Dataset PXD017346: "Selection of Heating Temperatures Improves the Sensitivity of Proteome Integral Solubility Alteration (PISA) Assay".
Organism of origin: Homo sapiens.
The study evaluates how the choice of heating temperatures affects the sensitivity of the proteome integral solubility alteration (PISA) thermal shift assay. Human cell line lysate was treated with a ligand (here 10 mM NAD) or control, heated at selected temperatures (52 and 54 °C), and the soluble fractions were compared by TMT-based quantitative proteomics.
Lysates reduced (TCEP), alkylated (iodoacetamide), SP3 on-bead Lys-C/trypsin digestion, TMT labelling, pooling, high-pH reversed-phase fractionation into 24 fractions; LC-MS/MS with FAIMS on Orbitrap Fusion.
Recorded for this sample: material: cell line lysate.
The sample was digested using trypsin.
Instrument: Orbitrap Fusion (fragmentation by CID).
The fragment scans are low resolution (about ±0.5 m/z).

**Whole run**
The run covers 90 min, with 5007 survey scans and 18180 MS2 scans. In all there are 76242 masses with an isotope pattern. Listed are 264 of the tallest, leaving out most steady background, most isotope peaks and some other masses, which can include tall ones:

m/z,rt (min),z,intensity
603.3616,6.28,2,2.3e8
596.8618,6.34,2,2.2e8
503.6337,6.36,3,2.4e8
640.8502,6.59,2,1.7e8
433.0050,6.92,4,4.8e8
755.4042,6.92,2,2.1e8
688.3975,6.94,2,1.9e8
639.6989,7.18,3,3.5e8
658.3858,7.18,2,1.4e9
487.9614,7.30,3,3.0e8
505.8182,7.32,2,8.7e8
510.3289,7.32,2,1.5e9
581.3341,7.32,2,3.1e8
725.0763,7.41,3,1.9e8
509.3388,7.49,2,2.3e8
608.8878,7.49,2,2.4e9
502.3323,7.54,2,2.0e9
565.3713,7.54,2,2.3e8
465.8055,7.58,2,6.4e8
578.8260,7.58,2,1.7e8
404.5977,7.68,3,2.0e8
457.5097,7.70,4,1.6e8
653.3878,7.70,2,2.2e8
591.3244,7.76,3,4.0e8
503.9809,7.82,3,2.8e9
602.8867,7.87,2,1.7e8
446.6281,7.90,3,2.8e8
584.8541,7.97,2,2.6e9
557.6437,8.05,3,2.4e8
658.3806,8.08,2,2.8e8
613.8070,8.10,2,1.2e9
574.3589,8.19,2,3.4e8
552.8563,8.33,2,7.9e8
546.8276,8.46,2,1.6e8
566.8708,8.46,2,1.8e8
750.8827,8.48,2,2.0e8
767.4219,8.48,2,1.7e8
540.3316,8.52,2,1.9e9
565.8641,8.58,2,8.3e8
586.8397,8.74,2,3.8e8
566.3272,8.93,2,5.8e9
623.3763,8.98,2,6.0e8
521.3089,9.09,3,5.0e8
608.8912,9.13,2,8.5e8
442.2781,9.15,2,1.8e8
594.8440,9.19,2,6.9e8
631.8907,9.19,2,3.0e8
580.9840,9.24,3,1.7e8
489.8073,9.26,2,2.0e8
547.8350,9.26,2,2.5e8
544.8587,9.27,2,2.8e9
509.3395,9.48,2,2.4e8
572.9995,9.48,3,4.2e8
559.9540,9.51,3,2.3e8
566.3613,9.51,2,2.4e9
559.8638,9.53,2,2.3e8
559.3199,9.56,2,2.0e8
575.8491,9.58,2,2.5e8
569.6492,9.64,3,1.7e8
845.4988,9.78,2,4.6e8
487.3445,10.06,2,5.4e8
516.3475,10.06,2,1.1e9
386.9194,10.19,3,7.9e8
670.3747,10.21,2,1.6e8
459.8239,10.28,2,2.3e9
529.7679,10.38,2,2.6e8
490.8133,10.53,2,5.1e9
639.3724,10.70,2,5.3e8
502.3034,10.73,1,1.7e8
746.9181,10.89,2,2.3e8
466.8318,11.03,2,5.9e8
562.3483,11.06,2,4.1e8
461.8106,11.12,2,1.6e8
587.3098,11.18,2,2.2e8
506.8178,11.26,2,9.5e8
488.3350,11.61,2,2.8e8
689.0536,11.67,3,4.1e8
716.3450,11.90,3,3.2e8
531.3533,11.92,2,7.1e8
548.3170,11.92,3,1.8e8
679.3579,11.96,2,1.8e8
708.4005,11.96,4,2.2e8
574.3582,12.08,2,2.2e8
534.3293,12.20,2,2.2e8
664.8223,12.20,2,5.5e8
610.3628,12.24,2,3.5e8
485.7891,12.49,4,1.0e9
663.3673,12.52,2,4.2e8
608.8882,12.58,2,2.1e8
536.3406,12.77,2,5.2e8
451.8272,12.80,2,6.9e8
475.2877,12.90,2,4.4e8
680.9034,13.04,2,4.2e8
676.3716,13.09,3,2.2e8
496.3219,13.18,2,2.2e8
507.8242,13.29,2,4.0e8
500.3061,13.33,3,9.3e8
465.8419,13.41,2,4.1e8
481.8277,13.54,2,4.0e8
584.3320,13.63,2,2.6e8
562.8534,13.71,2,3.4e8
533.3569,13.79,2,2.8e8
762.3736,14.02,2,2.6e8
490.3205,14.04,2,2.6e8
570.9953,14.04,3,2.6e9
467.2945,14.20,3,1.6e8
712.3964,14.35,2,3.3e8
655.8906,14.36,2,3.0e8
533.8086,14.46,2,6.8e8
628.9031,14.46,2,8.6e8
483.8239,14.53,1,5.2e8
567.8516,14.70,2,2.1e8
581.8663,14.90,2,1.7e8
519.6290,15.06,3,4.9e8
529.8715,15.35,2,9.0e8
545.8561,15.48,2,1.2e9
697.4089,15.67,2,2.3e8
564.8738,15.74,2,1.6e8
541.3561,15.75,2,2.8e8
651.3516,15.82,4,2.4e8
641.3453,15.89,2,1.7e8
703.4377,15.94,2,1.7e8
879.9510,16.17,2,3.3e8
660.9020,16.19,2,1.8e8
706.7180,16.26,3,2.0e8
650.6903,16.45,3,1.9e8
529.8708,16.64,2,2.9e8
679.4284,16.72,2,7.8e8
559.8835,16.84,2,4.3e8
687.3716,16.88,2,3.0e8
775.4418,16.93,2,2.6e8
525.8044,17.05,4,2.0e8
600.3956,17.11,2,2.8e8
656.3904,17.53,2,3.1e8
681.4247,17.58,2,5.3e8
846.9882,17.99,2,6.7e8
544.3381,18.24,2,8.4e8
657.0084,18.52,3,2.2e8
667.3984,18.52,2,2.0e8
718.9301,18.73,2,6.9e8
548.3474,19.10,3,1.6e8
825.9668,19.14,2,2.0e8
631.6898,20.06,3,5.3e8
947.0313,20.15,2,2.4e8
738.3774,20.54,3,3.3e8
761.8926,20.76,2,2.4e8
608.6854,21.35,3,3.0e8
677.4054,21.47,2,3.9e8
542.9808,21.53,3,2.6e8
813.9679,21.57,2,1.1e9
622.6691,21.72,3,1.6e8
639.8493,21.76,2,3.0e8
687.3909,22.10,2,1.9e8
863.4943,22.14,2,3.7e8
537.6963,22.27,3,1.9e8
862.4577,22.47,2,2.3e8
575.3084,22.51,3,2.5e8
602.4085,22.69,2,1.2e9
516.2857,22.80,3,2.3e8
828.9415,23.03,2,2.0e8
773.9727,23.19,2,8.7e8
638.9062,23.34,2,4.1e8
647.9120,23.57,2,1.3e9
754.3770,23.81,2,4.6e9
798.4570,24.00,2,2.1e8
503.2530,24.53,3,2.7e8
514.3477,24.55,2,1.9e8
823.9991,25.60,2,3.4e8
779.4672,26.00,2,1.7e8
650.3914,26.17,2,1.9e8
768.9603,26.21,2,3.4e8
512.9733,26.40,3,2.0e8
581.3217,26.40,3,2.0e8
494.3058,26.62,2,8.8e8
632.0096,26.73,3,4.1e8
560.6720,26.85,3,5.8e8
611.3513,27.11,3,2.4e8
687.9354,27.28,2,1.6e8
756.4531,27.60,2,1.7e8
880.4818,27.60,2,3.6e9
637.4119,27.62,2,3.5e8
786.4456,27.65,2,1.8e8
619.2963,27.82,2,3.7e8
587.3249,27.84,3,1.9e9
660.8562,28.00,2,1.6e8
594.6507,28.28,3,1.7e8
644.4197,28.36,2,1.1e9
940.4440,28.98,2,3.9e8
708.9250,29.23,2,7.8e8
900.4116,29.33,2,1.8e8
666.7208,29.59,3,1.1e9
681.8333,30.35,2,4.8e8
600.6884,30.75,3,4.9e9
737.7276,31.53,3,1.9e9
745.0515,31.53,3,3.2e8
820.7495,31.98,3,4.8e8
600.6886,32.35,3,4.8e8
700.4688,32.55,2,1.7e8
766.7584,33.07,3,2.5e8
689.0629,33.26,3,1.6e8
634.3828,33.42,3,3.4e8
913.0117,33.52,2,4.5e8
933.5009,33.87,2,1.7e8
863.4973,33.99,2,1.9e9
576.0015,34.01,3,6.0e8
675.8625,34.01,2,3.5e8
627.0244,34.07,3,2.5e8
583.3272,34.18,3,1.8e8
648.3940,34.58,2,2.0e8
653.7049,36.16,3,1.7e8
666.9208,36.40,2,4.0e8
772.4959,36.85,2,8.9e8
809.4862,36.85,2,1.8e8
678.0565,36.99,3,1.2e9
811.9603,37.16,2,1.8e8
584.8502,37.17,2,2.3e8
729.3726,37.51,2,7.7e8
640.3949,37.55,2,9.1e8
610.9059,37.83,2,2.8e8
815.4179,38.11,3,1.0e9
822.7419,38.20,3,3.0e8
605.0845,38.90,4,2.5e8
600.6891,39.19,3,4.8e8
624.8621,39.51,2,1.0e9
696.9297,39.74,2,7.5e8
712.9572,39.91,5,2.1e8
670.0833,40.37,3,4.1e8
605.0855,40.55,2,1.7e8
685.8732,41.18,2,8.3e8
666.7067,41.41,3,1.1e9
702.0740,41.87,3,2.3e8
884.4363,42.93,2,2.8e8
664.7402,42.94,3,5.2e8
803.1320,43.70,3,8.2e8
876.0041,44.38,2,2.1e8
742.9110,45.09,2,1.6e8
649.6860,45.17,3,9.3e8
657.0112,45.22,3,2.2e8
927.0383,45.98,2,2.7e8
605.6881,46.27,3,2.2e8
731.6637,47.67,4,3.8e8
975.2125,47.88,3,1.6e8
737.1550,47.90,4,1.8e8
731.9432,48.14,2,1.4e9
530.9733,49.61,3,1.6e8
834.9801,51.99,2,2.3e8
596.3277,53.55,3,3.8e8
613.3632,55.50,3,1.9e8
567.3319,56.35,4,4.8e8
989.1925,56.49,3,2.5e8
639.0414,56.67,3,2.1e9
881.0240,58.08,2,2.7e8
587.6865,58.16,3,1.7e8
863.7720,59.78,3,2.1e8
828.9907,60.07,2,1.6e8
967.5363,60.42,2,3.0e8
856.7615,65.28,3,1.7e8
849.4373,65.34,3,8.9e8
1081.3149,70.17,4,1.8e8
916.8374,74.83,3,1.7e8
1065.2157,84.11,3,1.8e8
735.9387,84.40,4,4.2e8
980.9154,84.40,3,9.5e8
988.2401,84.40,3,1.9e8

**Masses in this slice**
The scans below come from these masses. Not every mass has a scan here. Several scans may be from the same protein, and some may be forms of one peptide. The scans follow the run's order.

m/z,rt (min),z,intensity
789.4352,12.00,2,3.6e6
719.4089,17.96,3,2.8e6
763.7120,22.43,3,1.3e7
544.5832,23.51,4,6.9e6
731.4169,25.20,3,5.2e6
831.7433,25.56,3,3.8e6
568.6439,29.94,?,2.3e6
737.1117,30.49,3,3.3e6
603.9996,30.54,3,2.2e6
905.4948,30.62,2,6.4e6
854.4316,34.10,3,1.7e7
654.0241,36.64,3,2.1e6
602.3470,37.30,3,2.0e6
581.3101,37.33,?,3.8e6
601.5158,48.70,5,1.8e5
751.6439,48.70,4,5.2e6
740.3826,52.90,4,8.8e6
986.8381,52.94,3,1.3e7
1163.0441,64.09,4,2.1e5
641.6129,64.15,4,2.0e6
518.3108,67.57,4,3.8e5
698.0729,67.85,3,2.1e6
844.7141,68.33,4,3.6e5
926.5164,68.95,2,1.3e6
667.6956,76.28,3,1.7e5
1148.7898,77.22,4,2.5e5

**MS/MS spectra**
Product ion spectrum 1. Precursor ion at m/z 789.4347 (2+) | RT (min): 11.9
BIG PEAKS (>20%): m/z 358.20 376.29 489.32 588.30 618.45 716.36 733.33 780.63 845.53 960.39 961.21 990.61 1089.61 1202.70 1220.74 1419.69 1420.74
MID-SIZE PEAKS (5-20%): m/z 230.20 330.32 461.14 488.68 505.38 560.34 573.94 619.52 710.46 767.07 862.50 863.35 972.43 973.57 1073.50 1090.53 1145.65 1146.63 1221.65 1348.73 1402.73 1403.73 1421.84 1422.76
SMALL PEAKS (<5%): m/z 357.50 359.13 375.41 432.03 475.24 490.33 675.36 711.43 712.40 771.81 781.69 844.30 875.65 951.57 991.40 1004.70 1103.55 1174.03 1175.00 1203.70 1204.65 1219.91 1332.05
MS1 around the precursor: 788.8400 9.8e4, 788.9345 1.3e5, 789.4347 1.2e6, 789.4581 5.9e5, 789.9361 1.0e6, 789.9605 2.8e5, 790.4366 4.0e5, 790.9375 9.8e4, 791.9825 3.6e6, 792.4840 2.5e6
Sequence: [TMT6plex]-QMVQEDLEK[TMT6plex]
Probability correct: 0.99
Protein: Moesin (MSN, P26038)
Peak labels: 330.32 a1 | 358.20 b1 | 359.13 b1 isotope | 376.29 y1 | 432.03 y5++ | 489.32 b2 | 490.33 b2 isotope | 505.38 y2 | 560.34 a3 | 588.30 b3 | 618.45 y3 | 619.52 y3 isotope | 716.36 b4 | 733.33 y4 | 780.63 precursor-H2O++ | 845.53 b5 | 862.50 y5 | 863.35 y5 isotope | 960.39 b6 | 961.21 b6 isotope | 972.43 y6-H2O | 973.57 y6-NH3 | 990.61 y6 | 1073.50 b7 | 1089.61 y7 | 1090.53 y7 isotope | 1202.70 b8 | 1220.74 y8 | 1221.65 y8 isotope

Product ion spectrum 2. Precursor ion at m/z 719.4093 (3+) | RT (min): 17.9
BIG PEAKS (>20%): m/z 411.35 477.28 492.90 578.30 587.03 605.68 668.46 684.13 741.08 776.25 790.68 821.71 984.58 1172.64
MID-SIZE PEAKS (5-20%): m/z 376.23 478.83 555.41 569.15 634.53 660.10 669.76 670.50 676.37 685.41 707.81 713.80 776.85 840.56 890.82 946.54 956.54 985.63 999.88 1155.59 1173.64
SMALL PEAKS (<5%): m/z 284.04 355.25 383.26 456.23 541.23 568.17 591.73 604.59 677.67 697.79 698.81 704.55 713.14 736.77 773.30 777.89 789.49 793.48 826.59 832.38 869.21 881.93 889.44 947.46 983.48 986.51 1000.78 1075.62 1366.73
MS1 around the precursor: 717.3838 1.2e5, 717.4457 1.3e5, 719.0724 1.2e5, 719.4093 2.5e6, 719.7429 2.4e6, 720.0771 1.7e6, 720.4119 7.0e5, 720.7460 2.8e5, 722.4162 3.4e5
Sequence: [TMT6plex]-LLVEHYPEGVNAQTK[TMT6plex]
Probability correct: 0.99
Protein: Espin (ESPN, B1AK53)
Peak labels: 376.23 y1 | 411.35 b5++ | 456.23 b2 | 477.28 y2 | 492.90 b6++ | 541.23 b7++ | 555.41 b3 | 578.30 y9-NH3++ or y9-H2O++ | 587.03 y9++ | 605.68 b8++ or y14+++ | 634.53 b9++ | 668.46 y10++ | 676.37 y4 | 684.13 b10++ | 741.08 b11++ | 776.25 b12++ | 840.56 b13++ | 881.93 b14-H2O++ | 889.44 y6 | 946.54 y7 | 947.46 y7 isotope | 956.54 a6 | 984.58 b6 | 985.63 b6 isotope | 1075.62 y8 | 1155.59 y9-NH3 | 1172.64 y9 | 1173.64 y9 isotope | 1366.73 b10

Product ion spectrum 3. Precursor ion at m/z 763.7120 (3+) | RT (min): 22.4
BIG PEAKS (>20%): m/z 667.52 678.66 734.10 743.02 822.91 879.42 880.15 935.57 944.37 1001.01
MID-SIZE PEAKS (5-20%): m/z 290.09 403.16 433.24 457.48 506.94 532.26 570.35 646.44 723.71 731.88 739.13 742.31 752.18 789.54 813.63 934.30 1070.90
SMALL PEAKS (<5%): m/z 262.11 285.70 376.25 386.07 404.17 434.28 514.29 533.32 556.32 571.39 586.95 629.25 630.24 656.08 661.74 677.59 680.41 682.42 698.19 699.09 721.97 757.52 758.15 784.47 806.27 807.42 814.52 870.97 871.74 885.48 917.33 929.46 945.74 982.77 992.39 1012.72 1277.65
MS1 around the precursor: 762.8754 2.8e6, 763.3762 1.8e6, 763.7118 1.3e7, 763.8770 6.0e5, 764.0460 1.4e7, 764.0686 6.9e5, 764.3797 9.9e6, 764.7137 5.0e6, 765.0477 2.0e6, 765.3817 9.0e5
Sequence: C[Carbamidomethyl]ELENC[Carbamidomethyl]QPFVVETLHGK[TMT6plex]
Probability correct: 0.99
Protein: Amidophosphoribosyltransferase (PPAT, Q06203)
Peak labels: 262.11 a2 | 285.70 y3++ | 290.09 b2 | 376.25 y1 | 403.16 b3 | 404.17 b3 isotope | 433.24 y2 | 434.28 y2 isotope | 506.94 y7++ | 514.29 b4-H2O | 532.26 b4 | 533.32 b4 isotope | 556.32 y8++ | 570.35 y3 | 571.39 y3 isotope | 629.25 b5-NH3 | 646.44 b5 | 667.52 y15+++ | 678.66 y10++ | 742.31 y11++ | 784.47 y5 | 806.27 b6 | 807.42 b6 isotope | 813.63 y12-H2O++ | 822.91 y12++ | 879.42 y13++ | 917.33 b7-NH3 | 934.30 b7 | 944.37 y14++ | 1001.01 y15++ | 1012.72 y7 | 1277.65 b10

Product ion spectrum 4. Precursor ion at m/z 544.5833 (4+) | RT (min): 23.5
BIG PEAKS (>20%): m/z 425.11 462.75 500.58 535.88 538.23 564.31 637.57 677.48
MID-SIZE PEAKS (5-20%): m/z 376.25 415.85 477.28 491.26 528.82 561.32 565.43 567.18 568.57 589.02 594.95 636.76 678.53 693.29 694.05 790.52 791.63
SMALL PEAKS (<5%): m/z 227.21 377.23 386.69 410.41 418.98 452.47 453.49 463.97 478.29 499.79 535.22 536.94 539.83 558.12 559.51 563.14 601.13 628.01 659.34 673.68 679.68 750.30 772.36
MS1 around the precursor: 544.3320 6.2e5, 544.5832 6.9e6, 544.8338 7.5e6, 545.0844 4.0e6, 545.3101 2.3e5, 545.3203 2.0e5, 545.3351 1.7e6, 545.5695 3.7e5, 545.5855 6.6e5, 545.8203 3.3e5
Sequence: [TMT6plex]-K[TMT6plex]QDGFTHILLSTK[TMT6plex]
Probability correct: 0.99
Protein: Chromodomain Y-like protein (CDYL, Q9Y232)
Peak labels: 376.25 y1 | 377.23 y1 isotope | 415.85 b3++ | 425.11 b7+++ | 462.75 b8+++ | 477.28 y2 | 478.29 y2 isotope | 500.58 b9+++ | 538.23 b10+++ | 564.31 y3 | 565.43 y3 isotope | 567.18 b11+++ | 568.57 b6++ | 636.76 b7++ | 673.68 y10++ | 677.48 y4 | 678.53 y4 isotope | 693.29 b8++ | 790.52 y5 | 791.63 y5 isotope

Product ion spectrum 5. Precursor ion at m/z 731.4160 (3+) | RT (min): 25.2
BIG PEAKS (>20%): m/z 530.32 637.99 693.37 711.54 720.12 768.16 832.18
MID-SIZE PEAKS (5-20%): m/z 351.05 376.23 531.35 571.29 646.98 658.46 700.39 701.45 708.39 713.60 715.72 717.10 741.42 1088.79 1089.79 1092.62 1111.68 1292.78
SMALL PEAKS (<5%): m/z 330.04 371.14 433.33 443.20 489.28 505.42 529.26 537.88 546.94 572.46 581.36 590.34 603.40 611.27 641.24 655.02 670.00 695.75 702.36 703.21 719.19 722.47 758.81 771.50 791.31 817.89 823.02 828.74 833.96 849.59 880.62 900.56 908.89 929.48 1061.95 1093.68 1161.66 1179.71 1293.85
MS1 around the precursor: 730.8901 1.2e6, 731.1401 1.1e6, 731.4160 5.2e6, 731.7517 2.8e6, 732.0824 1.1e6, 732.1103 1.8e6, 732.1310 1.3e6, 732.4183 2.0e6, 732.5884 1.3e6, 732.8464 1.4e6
Sequence: [TMT6plex]-LQTQQTYSIELQPGK[TMT6plex]
Probability correct: 0.99
Protein: Beta-mannosidase (MANBA, O00462)
Peak labels: 376.23 y1 | 433.33 y2 | 530.32 y3 | 531.35 y3 isotope | 537.88 b7-H2O++ | 546.94 b7++ | 581.36 b8-H2O++ | 590.34 b8++ | 637.99 b9-H2O++ | 646.98 b9++ | 658.46 y4 | 700.39 b4 | 711.54 b10++ | 768.16 b11++ | 771.50 y5 | 823.02 b12-H2O++ | 832.18 b12++ | 880.62 b13++ | 900.56 y6 | 929.48 b6 | 1092.62 b7 | 1093.68 b7 isotope | 1179.71 b8 | 1292.78 b9 | 1293.85 b9 isotope

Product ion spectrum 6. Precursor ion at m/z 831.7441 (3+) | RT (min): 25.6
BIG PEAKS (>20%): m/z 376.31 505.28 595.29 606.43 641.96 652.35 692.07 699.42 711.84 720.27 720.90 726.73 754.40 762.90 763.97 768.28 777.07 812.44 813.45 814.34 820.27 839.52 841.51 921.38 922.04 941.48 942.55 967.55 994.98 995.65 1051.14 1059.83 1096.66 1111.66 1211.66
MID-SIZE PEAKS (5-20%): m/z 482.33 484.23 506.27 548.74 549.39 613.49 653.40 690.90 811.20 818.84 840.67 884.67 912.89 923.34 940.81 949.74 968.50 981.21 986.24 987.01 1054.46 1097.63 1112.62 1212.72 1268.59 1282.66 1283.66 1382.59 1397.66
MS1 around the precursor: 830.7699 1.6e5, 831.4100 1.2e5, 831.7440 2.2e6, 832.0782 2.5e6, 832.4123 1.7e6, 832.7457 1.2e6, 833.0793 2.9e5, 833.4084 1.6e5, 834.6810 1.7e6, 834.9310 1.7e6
Sequence: [TMT6plex]-HDIMIQEN[Deamidated]GNGLEC[Carbamidomethyl]FEK[TMT6plex]
Probability correct: 0.95
Protein: Amidophosphoribosyltransferase (PPAT, Q06203)
Peak labels: 376.31 y1 | 482.33 b2 | 484.23 b6++ | 505.28 y2 | 506.27 y2 isotope | 548.74 b7++ | 595.29 b3 | 606.43 b8++ | 613.49 y8++ | 641.96 y9++ | 652.35 y3 | 653.40 y3 isotope | 692.07 b10++ | 699.42 y10++ | 720.27 b11++ | 763.97 y11++ | 777.07 b12++ | 812.44 y4 | 813.45 y4 isotope | 839.52 b5 | 840.67 b5 isotope | 841.51 b13++ | 884.67 y13++ | 921.38 b14++ | 941.48 y5 | 942.55 y5 isotope | 967.55 b6 | 968.50 b6 isotope | 994.98 b15++ | 1054.46 y6 | 1059.83 b16++ | 1096.66 b7 | 1097.63 b7 isotope | 1111.66 y7 | 1112.62 y7 isotope | 1211.66 b8 | 1212.72 b8 isotope | 1268.59 b9 | 1282.66 y9 | 1283.66 y9 isotope | 1382.59 b10 | 1397.66 y10

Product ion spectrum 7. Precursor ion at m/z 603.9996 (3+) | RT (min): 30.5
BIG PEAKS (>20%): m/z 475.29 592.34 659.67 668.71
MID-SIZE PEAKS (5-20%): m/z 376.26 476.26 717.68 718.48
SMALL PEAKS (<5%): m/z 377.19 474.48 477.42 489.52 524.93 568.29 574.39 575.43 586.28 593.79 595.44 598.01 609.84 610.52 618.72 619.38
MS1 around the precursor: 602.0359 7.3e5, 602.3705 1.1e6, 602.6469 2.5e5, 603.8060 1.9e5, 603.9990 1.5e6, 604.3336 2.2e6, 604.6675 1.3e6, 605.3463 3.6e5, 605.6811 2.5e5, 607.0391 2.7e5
Sequence: [TMT6plex]-WDSEVMASTVVK[TMT6plex]
Probability correct: 0.90
Protein: NAD(P)H-hydrate epimerase (NAXE, Q8NCW5)
Peak labels: 376.26 y1 | 377.19 y1 isotope | 475.29 y2 | 476.26 y2 isotope | 489.52 b6++ | 524.93 b7++ | 574.39 y3 | 598.01 precursor-H2O+++ | 609.84 b9-H2O++ | 659.67 b10-H2O++ | 668.71 b10++

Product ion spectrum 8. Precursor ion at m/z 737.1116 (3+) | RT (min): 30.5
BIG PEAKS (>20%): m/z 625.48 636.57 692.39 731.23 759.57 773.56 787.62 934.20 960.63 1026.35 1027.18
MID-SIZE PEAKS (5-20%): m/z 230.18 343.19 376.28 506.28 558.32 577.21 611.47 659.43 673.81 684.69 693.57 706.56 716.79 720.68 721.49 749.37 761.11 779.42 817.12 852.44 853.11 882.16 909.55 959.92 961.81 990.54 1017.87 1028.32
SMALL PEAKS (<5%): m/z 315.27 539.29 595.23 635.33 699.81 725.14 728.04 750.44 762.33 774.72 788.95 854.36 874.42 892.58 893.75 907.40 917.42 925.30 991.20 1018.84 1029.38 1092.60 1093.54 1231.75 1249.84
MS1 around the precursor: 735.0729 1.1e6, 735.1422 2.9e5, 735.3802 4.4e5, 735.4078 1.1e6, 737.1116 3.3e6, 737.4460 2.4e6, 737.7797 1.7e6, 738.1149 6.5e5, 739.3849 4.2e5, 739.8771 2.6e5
Sequence: [TMT6plex]-IYADSLK[TMT6plex]PNIPYK[TMT6plex]
Probability correct: 0.99
Protein: Afadin (AFDN, P55196)
Peak labels: 315.27 a1 | 343.19 b1 | 376.28 y1 | 506.28 b2 | 539.29 y2 | 577.21 b3 | 625.48 b7++ | 636.57 y3 | 659.43 y7++ | 673.81 b8++ | 692.39 b4 | 693.57 b4 isotope | 749.37 y4 | 750.44 y4 isotope | 759.57 y9++ | 779.42 b5 | 787.62 b10++ | 817.12 y10++ | 852.44 y11++ | 892.58 b6 | 934.20 y12++ | 960.63 y6 | 961.81 y6 isotope | 1231.75 b7-H2O | 1249.84 b7

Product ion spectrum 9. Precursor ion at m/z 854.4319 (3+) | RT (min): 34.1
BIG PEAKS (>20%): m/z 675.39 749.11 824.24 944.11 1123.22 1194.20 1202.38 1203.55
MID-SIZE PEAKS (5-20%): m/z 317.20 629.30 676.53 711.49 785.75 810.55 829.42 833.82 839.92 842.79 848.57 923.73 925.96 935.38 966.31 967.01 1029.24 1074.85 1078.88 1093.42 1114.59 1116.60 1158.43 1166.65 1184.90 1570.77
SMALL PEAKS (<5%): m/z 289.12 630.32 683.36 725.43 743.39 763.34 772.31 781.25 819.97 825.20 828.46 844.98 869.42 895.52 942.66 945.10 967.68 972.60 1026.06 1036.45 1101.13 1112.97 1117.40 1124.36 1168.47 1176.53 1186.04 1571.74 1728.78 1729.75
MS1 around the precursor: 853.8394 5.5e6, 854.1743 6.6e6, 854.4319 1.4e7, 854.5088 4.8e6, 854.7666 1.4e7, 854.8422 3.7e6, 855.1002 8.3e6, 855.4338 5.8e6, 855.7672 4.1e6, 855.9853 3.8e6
Sequence: [TMT6plex]-SPPTVLVIC[Carbamidomethyl]GPGNNGGDGLVC[Carbamidomethyl]AR + a sodium ion in place of a proton (+21.982 Da) (site open)
Probability correct: 0.90
Protein: NAD(P)H-hydrate epimerase (NAXE, Q8NCW5)
Peak labels: 289.12 a1 | 317.20 b1 | 675.39 y6 | 676.53 y6 isotope | 711.49 b5 | 763.34 y15++ | 819.97 y16++ | 824.24 b6 | 825.20 b6 isotope | 848.57 precursor-H2O+++ | 923.73 b7 | 925.96 y18++ | 935.38 b17-H2O++ or b17-NH3++ | 944.11 b17++ | 972.60 b18++ | 1026.06 y20++ | 1029.24 b19++ | 1074.85 y21++ | 1078.88 b20++ | 1123.22 y22++ | 1158.43 b21++ | 1184.90 b22-H2O++ | 1194.20 b22++

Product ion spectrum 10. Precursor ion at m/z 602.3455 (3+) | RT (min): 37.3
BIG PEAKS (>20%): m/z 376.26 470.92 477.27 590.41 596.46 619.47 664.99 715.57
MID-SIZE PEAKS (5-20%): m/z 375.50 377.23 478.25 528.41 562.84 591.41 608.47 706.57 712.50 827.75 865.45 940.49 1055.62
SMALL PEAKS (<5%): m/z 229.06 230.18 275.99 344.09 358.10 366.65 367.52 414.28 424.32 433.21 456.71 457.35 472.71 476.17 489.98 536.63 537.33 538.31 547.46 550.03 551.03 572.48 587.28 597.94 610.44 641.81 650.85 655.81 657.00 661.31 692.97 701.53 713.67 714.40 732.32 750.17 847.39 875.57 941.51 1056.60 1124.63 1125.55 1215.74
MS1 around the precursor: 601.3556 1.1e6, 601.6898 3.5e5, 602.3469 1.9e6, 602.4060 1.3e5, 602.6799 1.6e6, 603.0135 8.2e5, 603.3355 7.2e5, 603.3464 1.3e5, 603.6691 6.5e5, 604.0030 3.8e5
Sequence: [TMT6plex]-QLQIDIDC[Carbamidomethyl]LTK[TMT6plex]
Probability correct: 0.99
Protein: TGF-beta-activated kinase 1 and MAP3K7-binding protein 2 (TAB2, Q9NYJ8)
Peak labels: 376.26 y1 | 377.23 y1 isotope | 414.28 b5++ | 424.32 y5-H2O++ | 433.21 y5++ | 470.92 b6++ | 477.27 y2 | 478.25 y2 isotope | 489.98 y6++ | 528.41 b7++ | 572.48 y3-H2O | 590.41 y3 | 591.41 y3 isotope | 596.46 precursor-H2O+++ | 608.47 b8++ | 664.99 b9++ | 706.57 b10-H2O++ | 712.50 b4 | 713.67 b4 isotope | 715.57 b10++ | 865.45 y5 | 940.49 b6 | 941.51 b6 isotope | 1055.62 b7 | 1056.60 b7 isotope | 1215.74 b8

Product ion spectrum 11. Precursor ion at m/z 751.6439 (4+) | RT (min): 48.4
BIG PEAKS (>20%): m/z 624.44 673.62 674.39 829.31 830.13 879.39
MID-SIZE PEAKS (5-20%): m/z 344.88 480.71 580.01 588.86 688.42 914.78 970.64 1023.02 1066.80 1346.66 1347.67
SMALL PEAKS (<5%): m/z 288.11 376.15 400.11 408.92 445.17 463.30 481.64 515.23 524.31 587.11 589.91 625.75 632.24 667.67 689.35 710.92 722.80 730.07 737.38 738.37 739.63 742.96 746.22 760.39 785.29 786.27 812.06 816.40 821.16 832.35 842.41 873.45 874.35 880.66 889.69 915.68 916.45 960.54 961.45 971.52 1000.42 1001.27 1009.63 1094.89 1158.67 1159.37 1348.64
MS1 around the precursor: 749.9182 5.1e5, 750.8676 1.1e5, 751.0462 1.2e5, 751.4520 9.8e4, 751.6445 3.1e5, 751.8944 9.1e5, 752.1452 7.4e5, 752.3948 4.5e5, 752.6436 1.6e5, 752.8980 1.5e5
Sequence: [TMT6plex]-AEAMQEASEAVPSGMLSVLGQPQSK[TMT6plex]
Probability correct: 0.99
Protein: Malonyl-CoA-acyl carrier protein transacylase, mitochondrial (MCAT, Q8IVS2)
Peak labels: 344.88 y4++ | 376.15 y1 | 408.92 y5++ | 463.30 y2 | 580.01 b9-H2O++ | 588.86 b9++ | 624.44 b10++ | 632.24 b4 | 688.42 y4 | 689.35 y4 isotope | 737.38 y12++ | 760.39 b5 | 816.40 y5 | 829.31 y14++ | 873.45 y6 | 874.35 y6 isotope | 879.39 y15++ | 914.78 y16++ | 916.45 b16++ | 960.54 b7 | 961.45 b7 isotope | 1346.66 b11 | 1347.67 b11 isotope

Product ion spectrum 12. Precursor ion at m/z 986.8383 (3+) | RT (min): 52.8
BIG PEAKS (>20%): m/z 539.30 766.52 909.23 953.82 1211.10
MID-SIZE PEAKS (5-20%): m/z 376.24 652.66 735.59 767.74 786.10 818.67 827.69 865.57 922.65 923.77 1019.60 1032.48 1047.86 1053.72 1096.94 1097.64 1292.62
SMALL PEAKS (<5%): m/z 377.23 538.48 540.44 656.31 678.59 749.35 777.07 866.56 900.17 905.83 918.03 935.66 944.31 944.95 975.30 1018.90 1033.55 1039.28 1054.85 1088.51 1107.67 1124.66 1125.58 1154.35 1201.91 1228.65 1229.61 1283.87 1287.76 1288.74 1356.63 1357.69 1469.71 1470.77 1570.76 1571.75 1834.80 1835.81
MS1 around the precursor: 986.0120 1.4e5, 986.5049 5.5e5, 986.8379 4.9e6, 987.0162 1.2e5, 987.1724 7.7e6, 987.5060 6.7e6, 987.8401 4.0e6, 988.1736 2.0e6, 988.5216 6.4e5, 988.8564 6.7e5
Sequence: [TMT6plex]-DPDVC[Carbamidomethyl]TDPVQLTTYAMGVNIYK[TMT6plex]
Probability correct: 0.99
Protein: Large ribosomal subunit protein mL54 (MRPL54, Q6P161)
Peak labels: 376.24 y1 | 377.23 y1 isotope | 539.30 y2 | 540.44 y2 isotope | 652.66 y3 | 656.31 b4 | 735.59 b11++ | 749.35 y4-NH3 | 766.52 y4 | 786.10 b12++ | 827.69 b13-H2O++ | 865.57 y5 | 866.56 y5 isotope | 909.23 b14-H2O++ | 918.03 b14++ | 922.65 y6 | 923.77 y6 isotope | 953.82 b15++ | 1018.90 b16++ | 1032.48 b7 | 1033.55 b7 isotope | 1047.86 b17++ | 1053.72 y7 | 1054.85 y7 isotope | 1096.94 b18++ | 1124.66 y8 | 1125.58 y8 isotope | 1228.65 b9 | 1229.61 b9 isotope | 1287.76 y9 | 1288.74 y9 isotope | 1356.63 b10 | 1357.69 b10 isotope | 1469.71 b11 | 1470.77 b11 isotope | 1570.76 b12 | 1571.75 b12 isotope

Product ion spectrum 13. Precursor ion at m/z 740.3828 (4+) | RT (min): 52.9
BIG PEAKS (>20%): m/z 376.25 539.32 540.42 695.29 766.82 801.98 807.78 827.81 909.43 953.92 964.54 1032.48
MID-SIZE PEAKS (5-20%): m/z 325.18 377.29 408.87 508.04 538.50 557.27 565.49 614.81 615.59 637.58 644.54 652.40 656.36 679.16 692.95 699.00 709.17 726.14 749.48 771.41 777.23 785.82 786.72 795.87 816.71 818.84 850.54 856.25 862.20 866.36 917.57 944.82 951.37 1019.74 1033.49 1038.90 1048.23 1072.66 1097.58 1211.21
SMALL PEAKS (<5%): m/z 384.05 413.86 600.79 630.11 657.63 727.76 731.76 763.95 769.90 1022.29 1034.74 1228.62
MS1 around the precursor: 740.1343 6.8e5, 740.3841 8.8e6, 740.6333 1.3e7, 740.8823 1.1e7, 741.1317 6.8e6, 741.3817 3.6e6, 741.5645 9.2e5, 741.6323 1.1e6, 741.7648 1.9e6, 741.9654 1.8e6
Same neutral mass as scan 12, in a different charge state and at about the same time. Recurring here: that scan's b4, b7, b9, b15++, y1, y2 and y3.
Sequence: [TMT6plex]-DPDVC[Carbamidomethyl]TDPVQLTTYAMGVNIYK[TMT6plex]
Probability correct: 0.99
Protein: Large ribosomal subunit protein mL54 (MRPL54, Q6P161)
Peak labels: 376.25 y1 | 377.29 y1 isotope | 539.32 y2 | 540.42 y2 isotope | 557.27 b3 | 565.49 b8++ | 644.54 y9++ | 652.40 y3 | 656.36 b4 | 749.48 y4-NH3 | 801.98 y12++ | 866.36 y13++ | 909.43 b14-H2O++ or b14-NH3++ | 917.57 b6 | 953.92 b15++ | 1032.48 b7 | 1033.49 b7 isotope | 1228.62 b9

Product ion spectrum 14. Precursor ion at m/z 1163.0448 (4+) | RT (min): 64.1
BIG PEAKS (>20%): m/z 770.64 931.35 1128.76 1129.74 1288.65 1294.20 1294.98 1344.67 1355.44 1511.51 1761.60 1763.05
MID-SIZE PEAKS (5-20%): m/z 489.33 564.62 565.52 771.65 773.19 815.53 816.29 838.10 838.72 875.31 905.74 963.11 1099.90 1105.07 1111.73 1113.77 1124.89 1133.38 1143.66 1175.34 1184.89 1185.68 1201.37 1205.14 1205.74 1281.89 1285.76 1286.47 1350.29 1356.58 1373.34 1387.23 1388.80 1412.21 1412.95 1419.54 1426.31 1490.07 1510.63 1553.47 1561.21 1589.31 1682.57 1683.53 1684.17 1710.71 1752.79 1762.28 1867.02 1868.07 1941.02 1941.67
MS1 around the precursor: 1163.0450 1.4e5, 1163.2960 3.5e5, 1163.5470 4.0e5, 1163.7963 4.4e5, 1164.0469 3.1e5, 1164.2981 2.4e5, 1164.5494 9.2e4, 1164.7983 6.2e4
Sequence: [TMT6plex]-GC[Carbamidomethyl]HESC[Carbamidomethyl]LDEEVEGQGFC[Carbamidomethyl]SGPGWDPVTGWGTPNFPALLK[TMT6plex]
Probability correct: 0.90
Protein: Tripeptidyl-peptidase 1 (TPP1, O14773)
Peak labels: 489.33 y2 | 770.64 y5 | 771.65 y5 isotope | 816.29 y13++ | 838.10 b12++ | 1111.73 y8-NH3 | 1128.76 y8 | 1129.74 y8 isotope | 1184.89 b19++ | 1412.21 b23++ | 1589.31 b27++ | 1682.57 b28++ | 1710.71 b29++ | 1761.60 b30++ | 1867.02 b32++

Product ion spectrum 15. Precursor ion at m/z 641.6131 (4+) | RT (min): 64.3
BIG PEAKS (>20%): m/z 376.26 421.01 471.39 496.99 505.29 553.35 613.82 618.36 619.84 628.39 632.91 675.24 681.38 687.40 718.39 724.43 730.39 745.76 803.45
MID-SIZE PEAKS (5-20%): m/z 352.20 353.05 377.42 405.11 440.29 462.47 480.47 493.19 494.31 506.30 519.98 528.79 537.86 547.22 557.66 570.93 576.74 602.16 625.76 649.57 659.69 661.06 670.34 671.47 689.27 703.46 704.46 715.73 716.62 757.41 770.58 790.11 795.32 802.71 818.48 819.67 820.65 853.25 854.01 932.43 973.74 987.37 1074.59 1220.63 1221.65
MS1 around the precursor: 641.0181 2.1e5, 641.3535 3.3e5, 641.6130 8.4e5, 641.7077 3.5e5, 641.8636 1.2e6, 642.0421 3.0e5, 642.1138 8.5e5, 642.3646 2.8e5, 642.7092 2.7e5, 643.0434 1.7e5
Sequence: [TMT6plex]-TILLSTTDPADFAVAEALEK[TMT6plex]
Probability correct: 0.99
Protein: Afadin (AFDN, P55196)
Peak labels: 376.26 y1 | 377.42 y1 isotope | 505.29 y2 | 506.30 y2 isotope | 537.86 b8++ | 618.36 y3 | 670.34 b4 or b11-H2O++ | 689.27 y4 | 745.76 y12++ | 757.41 b5 | 818.48 y5 | 853.25 y14++ | 973.74 b17++ | 1074.59 b8

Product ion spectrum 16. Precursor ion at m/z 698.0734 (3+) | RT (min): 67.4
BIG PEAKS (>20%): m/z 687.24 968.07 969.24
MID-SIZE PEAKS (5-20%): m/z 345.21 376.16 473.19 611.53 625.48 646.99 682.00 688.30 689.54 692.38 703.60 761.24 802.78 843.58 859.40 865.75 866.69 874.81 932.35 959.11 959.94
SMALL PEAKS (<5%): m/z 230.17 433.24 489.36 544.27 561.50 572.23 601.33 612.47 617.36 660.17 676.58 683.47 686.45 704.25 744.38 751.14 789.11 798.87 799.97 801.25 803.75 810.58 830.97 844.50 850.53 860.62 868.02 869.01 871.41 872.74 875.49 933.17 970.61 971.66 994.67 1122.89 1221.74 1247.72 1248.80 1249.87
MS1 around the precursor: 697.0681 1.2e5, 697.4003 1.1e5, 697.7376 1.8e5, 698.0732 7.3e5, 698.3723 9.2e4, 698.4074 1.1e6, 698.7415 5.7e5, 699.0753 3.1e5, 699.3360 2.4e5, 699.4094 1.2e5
Sequence: [TMT6plex]-DQVDIAVQELLQLK[TMT6plex] with a sodium ion in place of a proton (+21.982 Da) (unlocalised)
Probability correct: 0.90
Protein: Bifunctional glutamate/proline--tRNA ligase (EPRS1, P07814)
Peak labels: 345.21 b1 | 376.16 y1 | 473.19 b2 | 489.36 y2 | 544.27 a3 | 572.23 b3 | 611.53 y8++ | 617.36 y3 | 625.48 b9++ | 646.99 y9++ | 682.00 b10++ | 687.24 b4 | 688.30 b4 isotope | 692.38 precursor-H2O+++ | 703.60 y10++ | 802.78 b12++ | 810.58 y12++ | 843.58 y5 | 844.50 y5 isotope | 859.40 b13++ | 865.75 y13-H2O++ | 871.41 b6 | 874.81 y13++ | 970.61 b7 | 971.66 b7 isotope | 994.67 y6 | 1221.74 y8

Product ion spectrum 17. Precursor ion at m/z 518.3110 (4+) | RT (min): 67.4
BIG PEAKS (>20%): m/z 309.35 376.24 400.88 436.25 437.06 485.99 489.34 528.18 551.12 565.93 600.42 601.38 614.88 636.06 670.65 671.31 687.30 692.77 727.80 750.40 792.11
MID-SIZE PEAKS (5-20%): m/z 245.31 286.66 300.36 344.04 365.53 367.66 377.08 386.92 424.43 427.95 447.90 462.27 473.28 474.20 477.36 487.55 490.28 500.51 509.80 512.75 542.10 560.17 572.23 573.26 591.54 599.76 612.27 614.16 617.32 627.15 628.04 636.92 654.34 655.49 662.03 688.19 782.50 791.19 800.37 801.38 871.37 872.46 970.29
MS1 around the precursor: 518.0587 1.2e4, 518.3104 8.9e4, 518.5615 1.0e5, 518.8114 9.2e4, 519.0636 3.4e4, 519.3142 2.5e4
Relative to scan 16, this peptide measures about 21.98 Da lighter. The peaks in common include that scan's b2, b3, b4, b6, y1, y2 and y3. Moved by the same mass, divided by the ion's charge: scan 16's b9++ to 614.16, b10++ to 671.31, y8++ to 600.42, y9++ to 636.06, y10++ to 692.77.
Sequence: [TMT6plex]-DQVDIAVQELLQLK[TMT6plex]
Probability correct: 0.99
Protein: Bifunctional glutamate/proline--tRNA ligase (EPRS1, P07814)
Peak labels: 245.31 y2++ | 309.35 y3++ | 376.24 y1 | 377.08 y1 isotope | 473.28 b2 | 485.99 b7++ | 489.34 y2 | 490.28 y2 isotope | 551.12 y7++ | 572.23 b3 | 591.54 y8-H2O++ | 600.42 y8++ | 614.16 b9++ | 617.32 y3 | 636.06 y9++ | 662.03 b10-H2O++ | 671.31 b10++ | 687.30 b4 | 688.19 b4 isotope | 692.77 y10++ | 727.80 b11++ | 750.40 y11++ | 782.50 b12-H2O++ or b5-H2O | 800.37 b5 | 801.38 b5 isotope | 871.37 b6 | 872.46 b6 isotope

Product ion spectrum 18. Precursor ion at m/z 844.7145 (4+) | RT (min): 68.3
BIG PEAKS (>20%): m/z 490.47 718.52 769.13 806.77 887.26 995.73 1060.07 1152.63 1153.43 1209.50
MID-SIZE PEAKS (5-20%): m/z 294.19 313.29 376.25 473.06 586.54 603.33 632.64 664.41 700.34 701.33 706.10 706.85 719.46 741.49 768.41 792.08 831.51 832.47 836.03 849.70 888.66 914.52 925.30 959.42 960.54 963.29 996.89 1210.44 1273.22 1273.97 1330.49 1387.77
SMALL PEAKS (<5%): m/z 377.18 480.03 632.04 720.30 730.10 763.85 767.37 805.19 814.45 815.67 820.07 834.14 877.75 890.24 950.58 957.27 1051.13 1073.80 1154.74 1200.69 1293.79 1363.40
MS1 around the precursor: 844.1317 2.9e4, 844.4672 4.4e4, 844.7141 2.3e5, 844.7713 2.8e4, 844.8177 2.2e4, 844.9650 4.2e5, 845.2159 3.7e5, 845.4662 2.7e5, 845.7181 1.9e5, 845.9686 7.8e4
Sequence: [TMT6plex]-K[TMT6plex]PGPPWAAFATDEYQWLQIDLNK[TMT6plex]
Probability correct: 0.99
Protein: Discoidin, CUB and LCCL domain-containing protein 2 (DCBLD2, Q96PD2)
Peak labels: 294.19 b1++ | 376.25 y1 | 377.18 y1 isotope | 490.47 y2 | 603.33 y3 | 632.64 b8++ | 700.34 y4-H2O | 701.33 y4-NH3 | 706.10 b9++ | 718.52 y4 | 719.46 y4 isotope | 741.49 b3 | 792.08 b11++ | 814.45 y5-NH3 | 831.51 y5 | 832.47 y5 isotope | 849.70 b12++ | 959.42 y6 | 960.54 y6 isotope | 995.73 b14++ | 1152.63 b16++ | 1209.50 b17++ | 1273.22 b18++

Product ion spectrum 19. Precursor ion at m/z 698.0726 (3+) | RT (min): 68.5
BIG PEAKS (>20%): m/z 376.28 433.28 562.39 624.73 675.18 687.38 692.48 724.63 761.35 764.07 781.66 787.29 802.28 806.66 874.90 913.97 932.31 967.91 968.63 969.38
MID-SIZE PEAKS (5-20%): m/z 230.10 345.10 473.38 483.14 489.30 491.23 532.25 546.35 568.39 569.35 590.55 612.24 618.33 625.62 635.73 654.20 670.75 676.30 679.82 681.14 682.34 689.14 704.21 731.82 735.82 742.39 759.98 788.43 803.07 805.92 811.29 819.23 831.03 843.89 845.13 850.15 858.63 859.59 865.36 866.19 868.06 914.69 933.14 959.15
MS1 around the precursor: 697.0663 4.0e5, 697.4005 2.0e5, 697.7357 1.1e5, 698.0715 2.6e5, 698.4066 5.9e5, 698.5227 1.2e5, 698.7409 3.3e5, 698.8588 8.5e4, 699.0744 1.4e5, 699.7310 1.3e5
Same precursor as scan 16. Recurring here: that scan's b1, b2, b4, y1, y2 and y13++.
Sequence: [TMT6plex]-DQVDIAVQELLQLK[TMT6plex] + a sodium ion in place of a proton (+21.982 Da) (site open)
Probability correct: 0.90
Protein: Bifunctional glutamate/proline--tRNA ligase (EPRS1, P07814)
Peak labels: 345.10 b1 | 376.28 y1 | 473.38 b2 | 489.30 y2 | 687.38 b4 | 874.90 y13++

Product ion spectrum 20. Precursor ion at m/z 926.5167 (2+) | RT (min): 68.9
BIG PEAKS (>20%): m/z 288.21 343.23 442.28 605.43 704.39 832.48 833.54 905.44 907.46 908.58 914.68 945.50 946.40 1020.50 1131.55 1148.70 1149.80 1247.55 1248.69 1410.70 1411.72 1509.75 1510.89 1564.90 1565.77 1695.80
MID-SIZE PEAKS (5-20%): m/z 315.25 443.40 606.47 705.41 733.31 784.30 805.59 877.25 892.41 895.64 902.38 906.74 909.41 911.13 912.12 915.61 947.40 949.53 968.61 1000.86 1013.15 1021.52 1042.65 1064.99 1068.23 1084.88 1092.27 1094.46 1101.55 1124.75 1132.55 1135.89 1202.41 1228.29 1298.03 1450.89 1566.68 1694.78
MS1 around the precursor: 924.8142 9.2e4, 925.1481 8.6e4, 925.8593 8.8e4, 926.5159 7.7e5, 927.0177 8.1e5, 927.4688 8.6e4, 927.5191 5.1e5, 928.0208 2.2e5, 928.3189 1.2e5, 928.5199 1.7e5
Sequence: [TMT6plex]-LVYVQLPFMEDLR
Probability correct: 0.99
Protein: X-ray repair cross-complementing protein 5 (XRCC5, P13010)
Peak labels: 288.21 y2 | 315.25 a1 | 343.23 b1 | 442.28 b2 | 443.40 b2 isotope | 605.43 b3 | 606.47 b3 isotope | 704.39 b4 | 705.41 b4 isotope | 832.48 b5 | 833.54 b5 isotope | 907.46 y7 | 908.58 y7 isotope | 945.50 b6 | 946.40 b6 isotope | 1020.50 y8 | 1021.52 y8 isotope | 1042.65 b7 | 1131.55 y9-NH3 | 1132.55 y9-NH3 isotope | 1148.70 y9 | 1247.55 y10 | 1410.70 y11 | 1509.75 y12 | 1564.90 b11

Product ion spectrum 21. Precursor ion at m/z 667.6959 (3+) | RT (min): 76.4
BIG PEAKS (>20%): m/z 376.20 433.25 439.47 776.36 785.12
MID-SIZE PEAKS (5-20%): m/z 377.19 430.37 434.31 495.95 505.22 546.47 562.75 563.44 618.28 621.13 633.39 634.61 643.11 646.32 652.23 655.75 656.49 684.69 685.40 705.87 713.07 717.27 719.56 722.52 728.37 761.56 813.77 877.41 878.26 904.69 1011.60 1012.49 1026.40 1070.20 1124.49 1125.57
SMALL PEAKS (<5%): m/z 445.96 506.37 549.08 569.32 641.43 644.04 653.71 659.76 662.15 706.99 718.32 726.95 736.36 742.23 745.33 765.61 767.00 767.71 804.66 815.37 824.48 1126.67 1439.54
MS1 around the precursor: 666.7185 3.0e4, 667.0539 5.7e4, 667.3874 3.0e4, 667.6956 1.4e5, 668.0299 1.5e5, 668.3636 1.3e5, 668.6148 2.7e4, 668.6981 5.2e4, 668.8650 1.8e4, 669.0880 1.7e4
Sequence: C[Carbamidomethyl]DISLQFFLPFSLGK[TMT6plex]
Probability correct: 0.99
Protein: X-ray repair cross-complementing protein 5 (XRCC5, P13010)
Peak labels: 376.20 y1 | 377.19 y1 isotope | 433.25 y2 | 434.31 y2 isotope | 439.47 y6++ | 495.95 y7++ | 546.47 y3 | 562.75 b9++ | 569.32 y8++ | 633.39 y4 | 643.11 y9++ | 684.69 b11++ | 717.27 b6 | 718.32 b6 isotope | 719.56 b12-H2O++ | 728.37 b12++ | 776.36 b13-H2O++ | 785.12 b13++ | 813.77 b14++ | 877.41 y6 | 1124.49 b9

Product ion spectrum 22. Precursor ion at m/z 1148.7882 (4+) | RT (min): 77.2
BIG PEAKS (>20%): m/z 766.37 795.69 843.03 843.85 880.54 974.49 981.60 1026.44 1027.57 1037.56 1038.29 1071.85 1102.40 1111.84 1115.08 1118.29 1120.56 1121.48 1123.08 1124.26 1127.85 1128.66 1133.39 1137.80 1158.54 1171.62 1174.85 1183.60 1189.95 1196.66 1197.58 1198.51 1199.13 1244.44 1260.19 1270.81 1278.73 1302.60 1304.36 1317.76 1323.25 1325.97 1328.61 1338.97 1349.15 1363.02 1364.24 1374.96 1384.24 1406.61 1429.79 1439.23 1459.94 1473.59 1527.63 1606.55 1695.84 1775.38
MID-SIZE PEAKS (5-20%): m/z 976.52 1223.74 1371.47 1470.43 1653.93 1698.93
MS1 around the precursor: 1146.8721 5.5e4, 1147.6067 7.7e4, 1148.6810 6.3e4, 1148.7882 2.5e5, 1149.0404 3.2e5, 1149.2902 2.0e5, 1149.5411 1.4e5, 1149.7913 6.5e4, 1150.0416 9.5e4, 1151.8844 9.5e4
Sequence: [TMT6plex]-QLETNQLDMDATLEELSVQQETEDQNYGIFLEMMEAR via the M+1 peak
Probability correct: 0.40
Also possible: [TMT6plex]-QLETNQLDMDATLEELSVQQETEDQ[Deamidated]NYGIFLEMMEAR (0.05)
Protein: Rab-like protein 6 (RABL6, Q3YEC7), if the peptide is right
Peak labels (top candidate): 766.37 y6 | 1026.44 y8 | 1027.57 y8 isotope | 1102.40 y18++ | 1171.62 b8 | 1196.66 y10 | 1197.58 y10 isotope | 1302.60 b9 | 1323.25 b21++ | 1473.59 y12

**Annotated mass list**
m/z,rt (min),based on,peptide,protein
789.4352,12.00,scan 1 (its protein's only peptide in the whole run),[TMT6plex]-QMVQEDLEK[TMT6plex],MSN (rests on one peptide)
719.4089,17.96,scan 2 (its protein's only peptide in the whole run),[TMT6plex]-LLVEHYPEGVNAQTK[TMT6plex],ESPN (rests on one peptide)
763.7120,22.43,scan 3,C[Carbamidomethyl]ELENC[Carbamidomethyl]QPFVVETLHGK[TMT6plex],PPAT
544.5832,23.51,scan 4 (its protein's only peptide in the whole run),[TMT6plex]-K[TMT6plex]QDGFTHILLSTK[TMT6plex],CDYL (rests on one peptide)
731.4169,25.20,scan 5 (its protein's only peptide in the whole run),[TMT6plex]-LQTQQTYSIELQPGK[TMT6plex],MANBA (rests on one peptide)
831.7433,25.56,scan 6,[TMT6plex]-HDIMIQEN[Deamidated]GNGLEC[Carbamidomethyl]FEK[TMT6plex],PPAT
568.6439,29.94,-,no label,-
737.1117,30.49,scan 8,[TMT6plex]-IYADSLK[TMT6plex]PNIPYK[TMT6plex],AFDN
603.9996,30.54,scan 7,[TMT6plex]-WDSEVMASTVVK[TMT6plex],NAXE
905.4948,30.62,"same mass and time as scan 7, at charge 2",[TMT6plex]-WDSEVMASTVVK[TMT6plex],NAXE
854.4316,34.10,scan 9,"[TMT6plex]-SPPTVLVIC[Carbamidomethyl]GPGNNGGDGLVC[Carbamidomethyl]AR plus a sodium ion in place of a proton (+21.982 Da), site not determined",NAXE
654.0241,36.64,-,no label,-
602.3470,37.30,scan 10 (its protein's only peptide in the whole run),[TMT6plex]-QLQIDIDC[Carbamidomethyl]LTK[TMT6plex],TAB2 (rests on one peptide)
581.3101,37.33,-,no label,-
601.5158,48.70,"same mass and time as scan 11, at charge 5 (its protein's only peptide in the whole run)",[TMT6plex]-AEAMQEASEAVPSGMLSVLGQPQSK[TMT6plex],MCAT (rests on one peptide)
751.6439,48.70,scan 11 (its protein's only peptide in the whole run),[TMT6plex]-AEAMQEASEAVPSGMLSVLGQPQSK[TMT6plex],MCAT (rests on one peptide)
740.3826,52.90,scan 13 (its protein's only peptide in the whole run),[TMT6plex]-DPDVC[Carbamidomethyl]TDPVQLTTYAMGVNIYK[TMT6plex],MRPL54 (rests on one peptide)
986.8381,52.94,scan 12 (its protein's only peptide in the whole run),[TMT6plex]-DPDVC[Carbamidomethyl]TDPVQLTTYAMGVNIYK[TMT6plex],MRPL54 (rests on one peptide)
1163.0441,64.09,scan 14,[TMT6plex]-GC[Carbamidomethyl]HESC[Carbamidomethyl]LDEEVEGQGFC[Carbamidomethyl]SGPGWDPVTGWGTPNFPALLK[TMT6plex],TPP1
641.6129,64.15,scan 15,[TMT6plex]-TILLSTTDPADFAVAEALEK[TMT6plex],AFDN
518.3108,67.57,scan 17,[TMT6plex]-DQVDIAVQELLQLK[TMT6plex],EPRS1
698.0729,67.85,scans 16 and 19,"[TMT6plex]-DQVDIAVQELLQLK[TMT6plex] plus a sodium ion in place of a proton (+21.982 Da), site not determined",EPRS1
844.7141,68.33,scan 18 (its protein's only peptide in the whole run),[TMT6plex]-K[TMT6plex]PGPPWAAFATDEYQWLQIDLNK[TMT6plex],DCBLD2 (rests on one peptide)
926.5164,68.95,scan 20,[TMT6plex]-LVYVQLPFMEDLR,XRCC5
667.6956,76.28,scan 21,C[Carbamidomethyl]DISLQFFLPFSLGK[TMT6plex],XRCC5
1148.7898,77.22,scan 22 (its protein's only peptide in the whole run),[TMT6plex]-QLETNQLDMDATLEELSVQQETEDQNYGIFLEMMEAR via the M+1 peak (only a guess),"RABL6, if the peptide is right (rests on one peptide)"

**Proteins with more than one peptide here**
- Scans 3 and 6: 2 peptides of Amidophosphoribosyltransferase (PPAT, Q06203). These scans cover residues 100-116 and 483-499 of its 517 residues.
- Scans 7 and 9: 2 peptides of NAD(P)H-hydrate epimerase (NAXE, Q8NCW5). These scans cover residues 47-58 and 107-129 of its 288 residues.
- Scans 8 and 15: 2 peptides of Afadin (AFDN, P55196). These scans cover residues 252-284 of its 1824 residues.
- Scans 20 and 21: 2 peptides of X-ray repair cross-complementing protein 5 (XRCC5, P13010). These scans cover residues 157-171 and 419-431 of its 732 residues.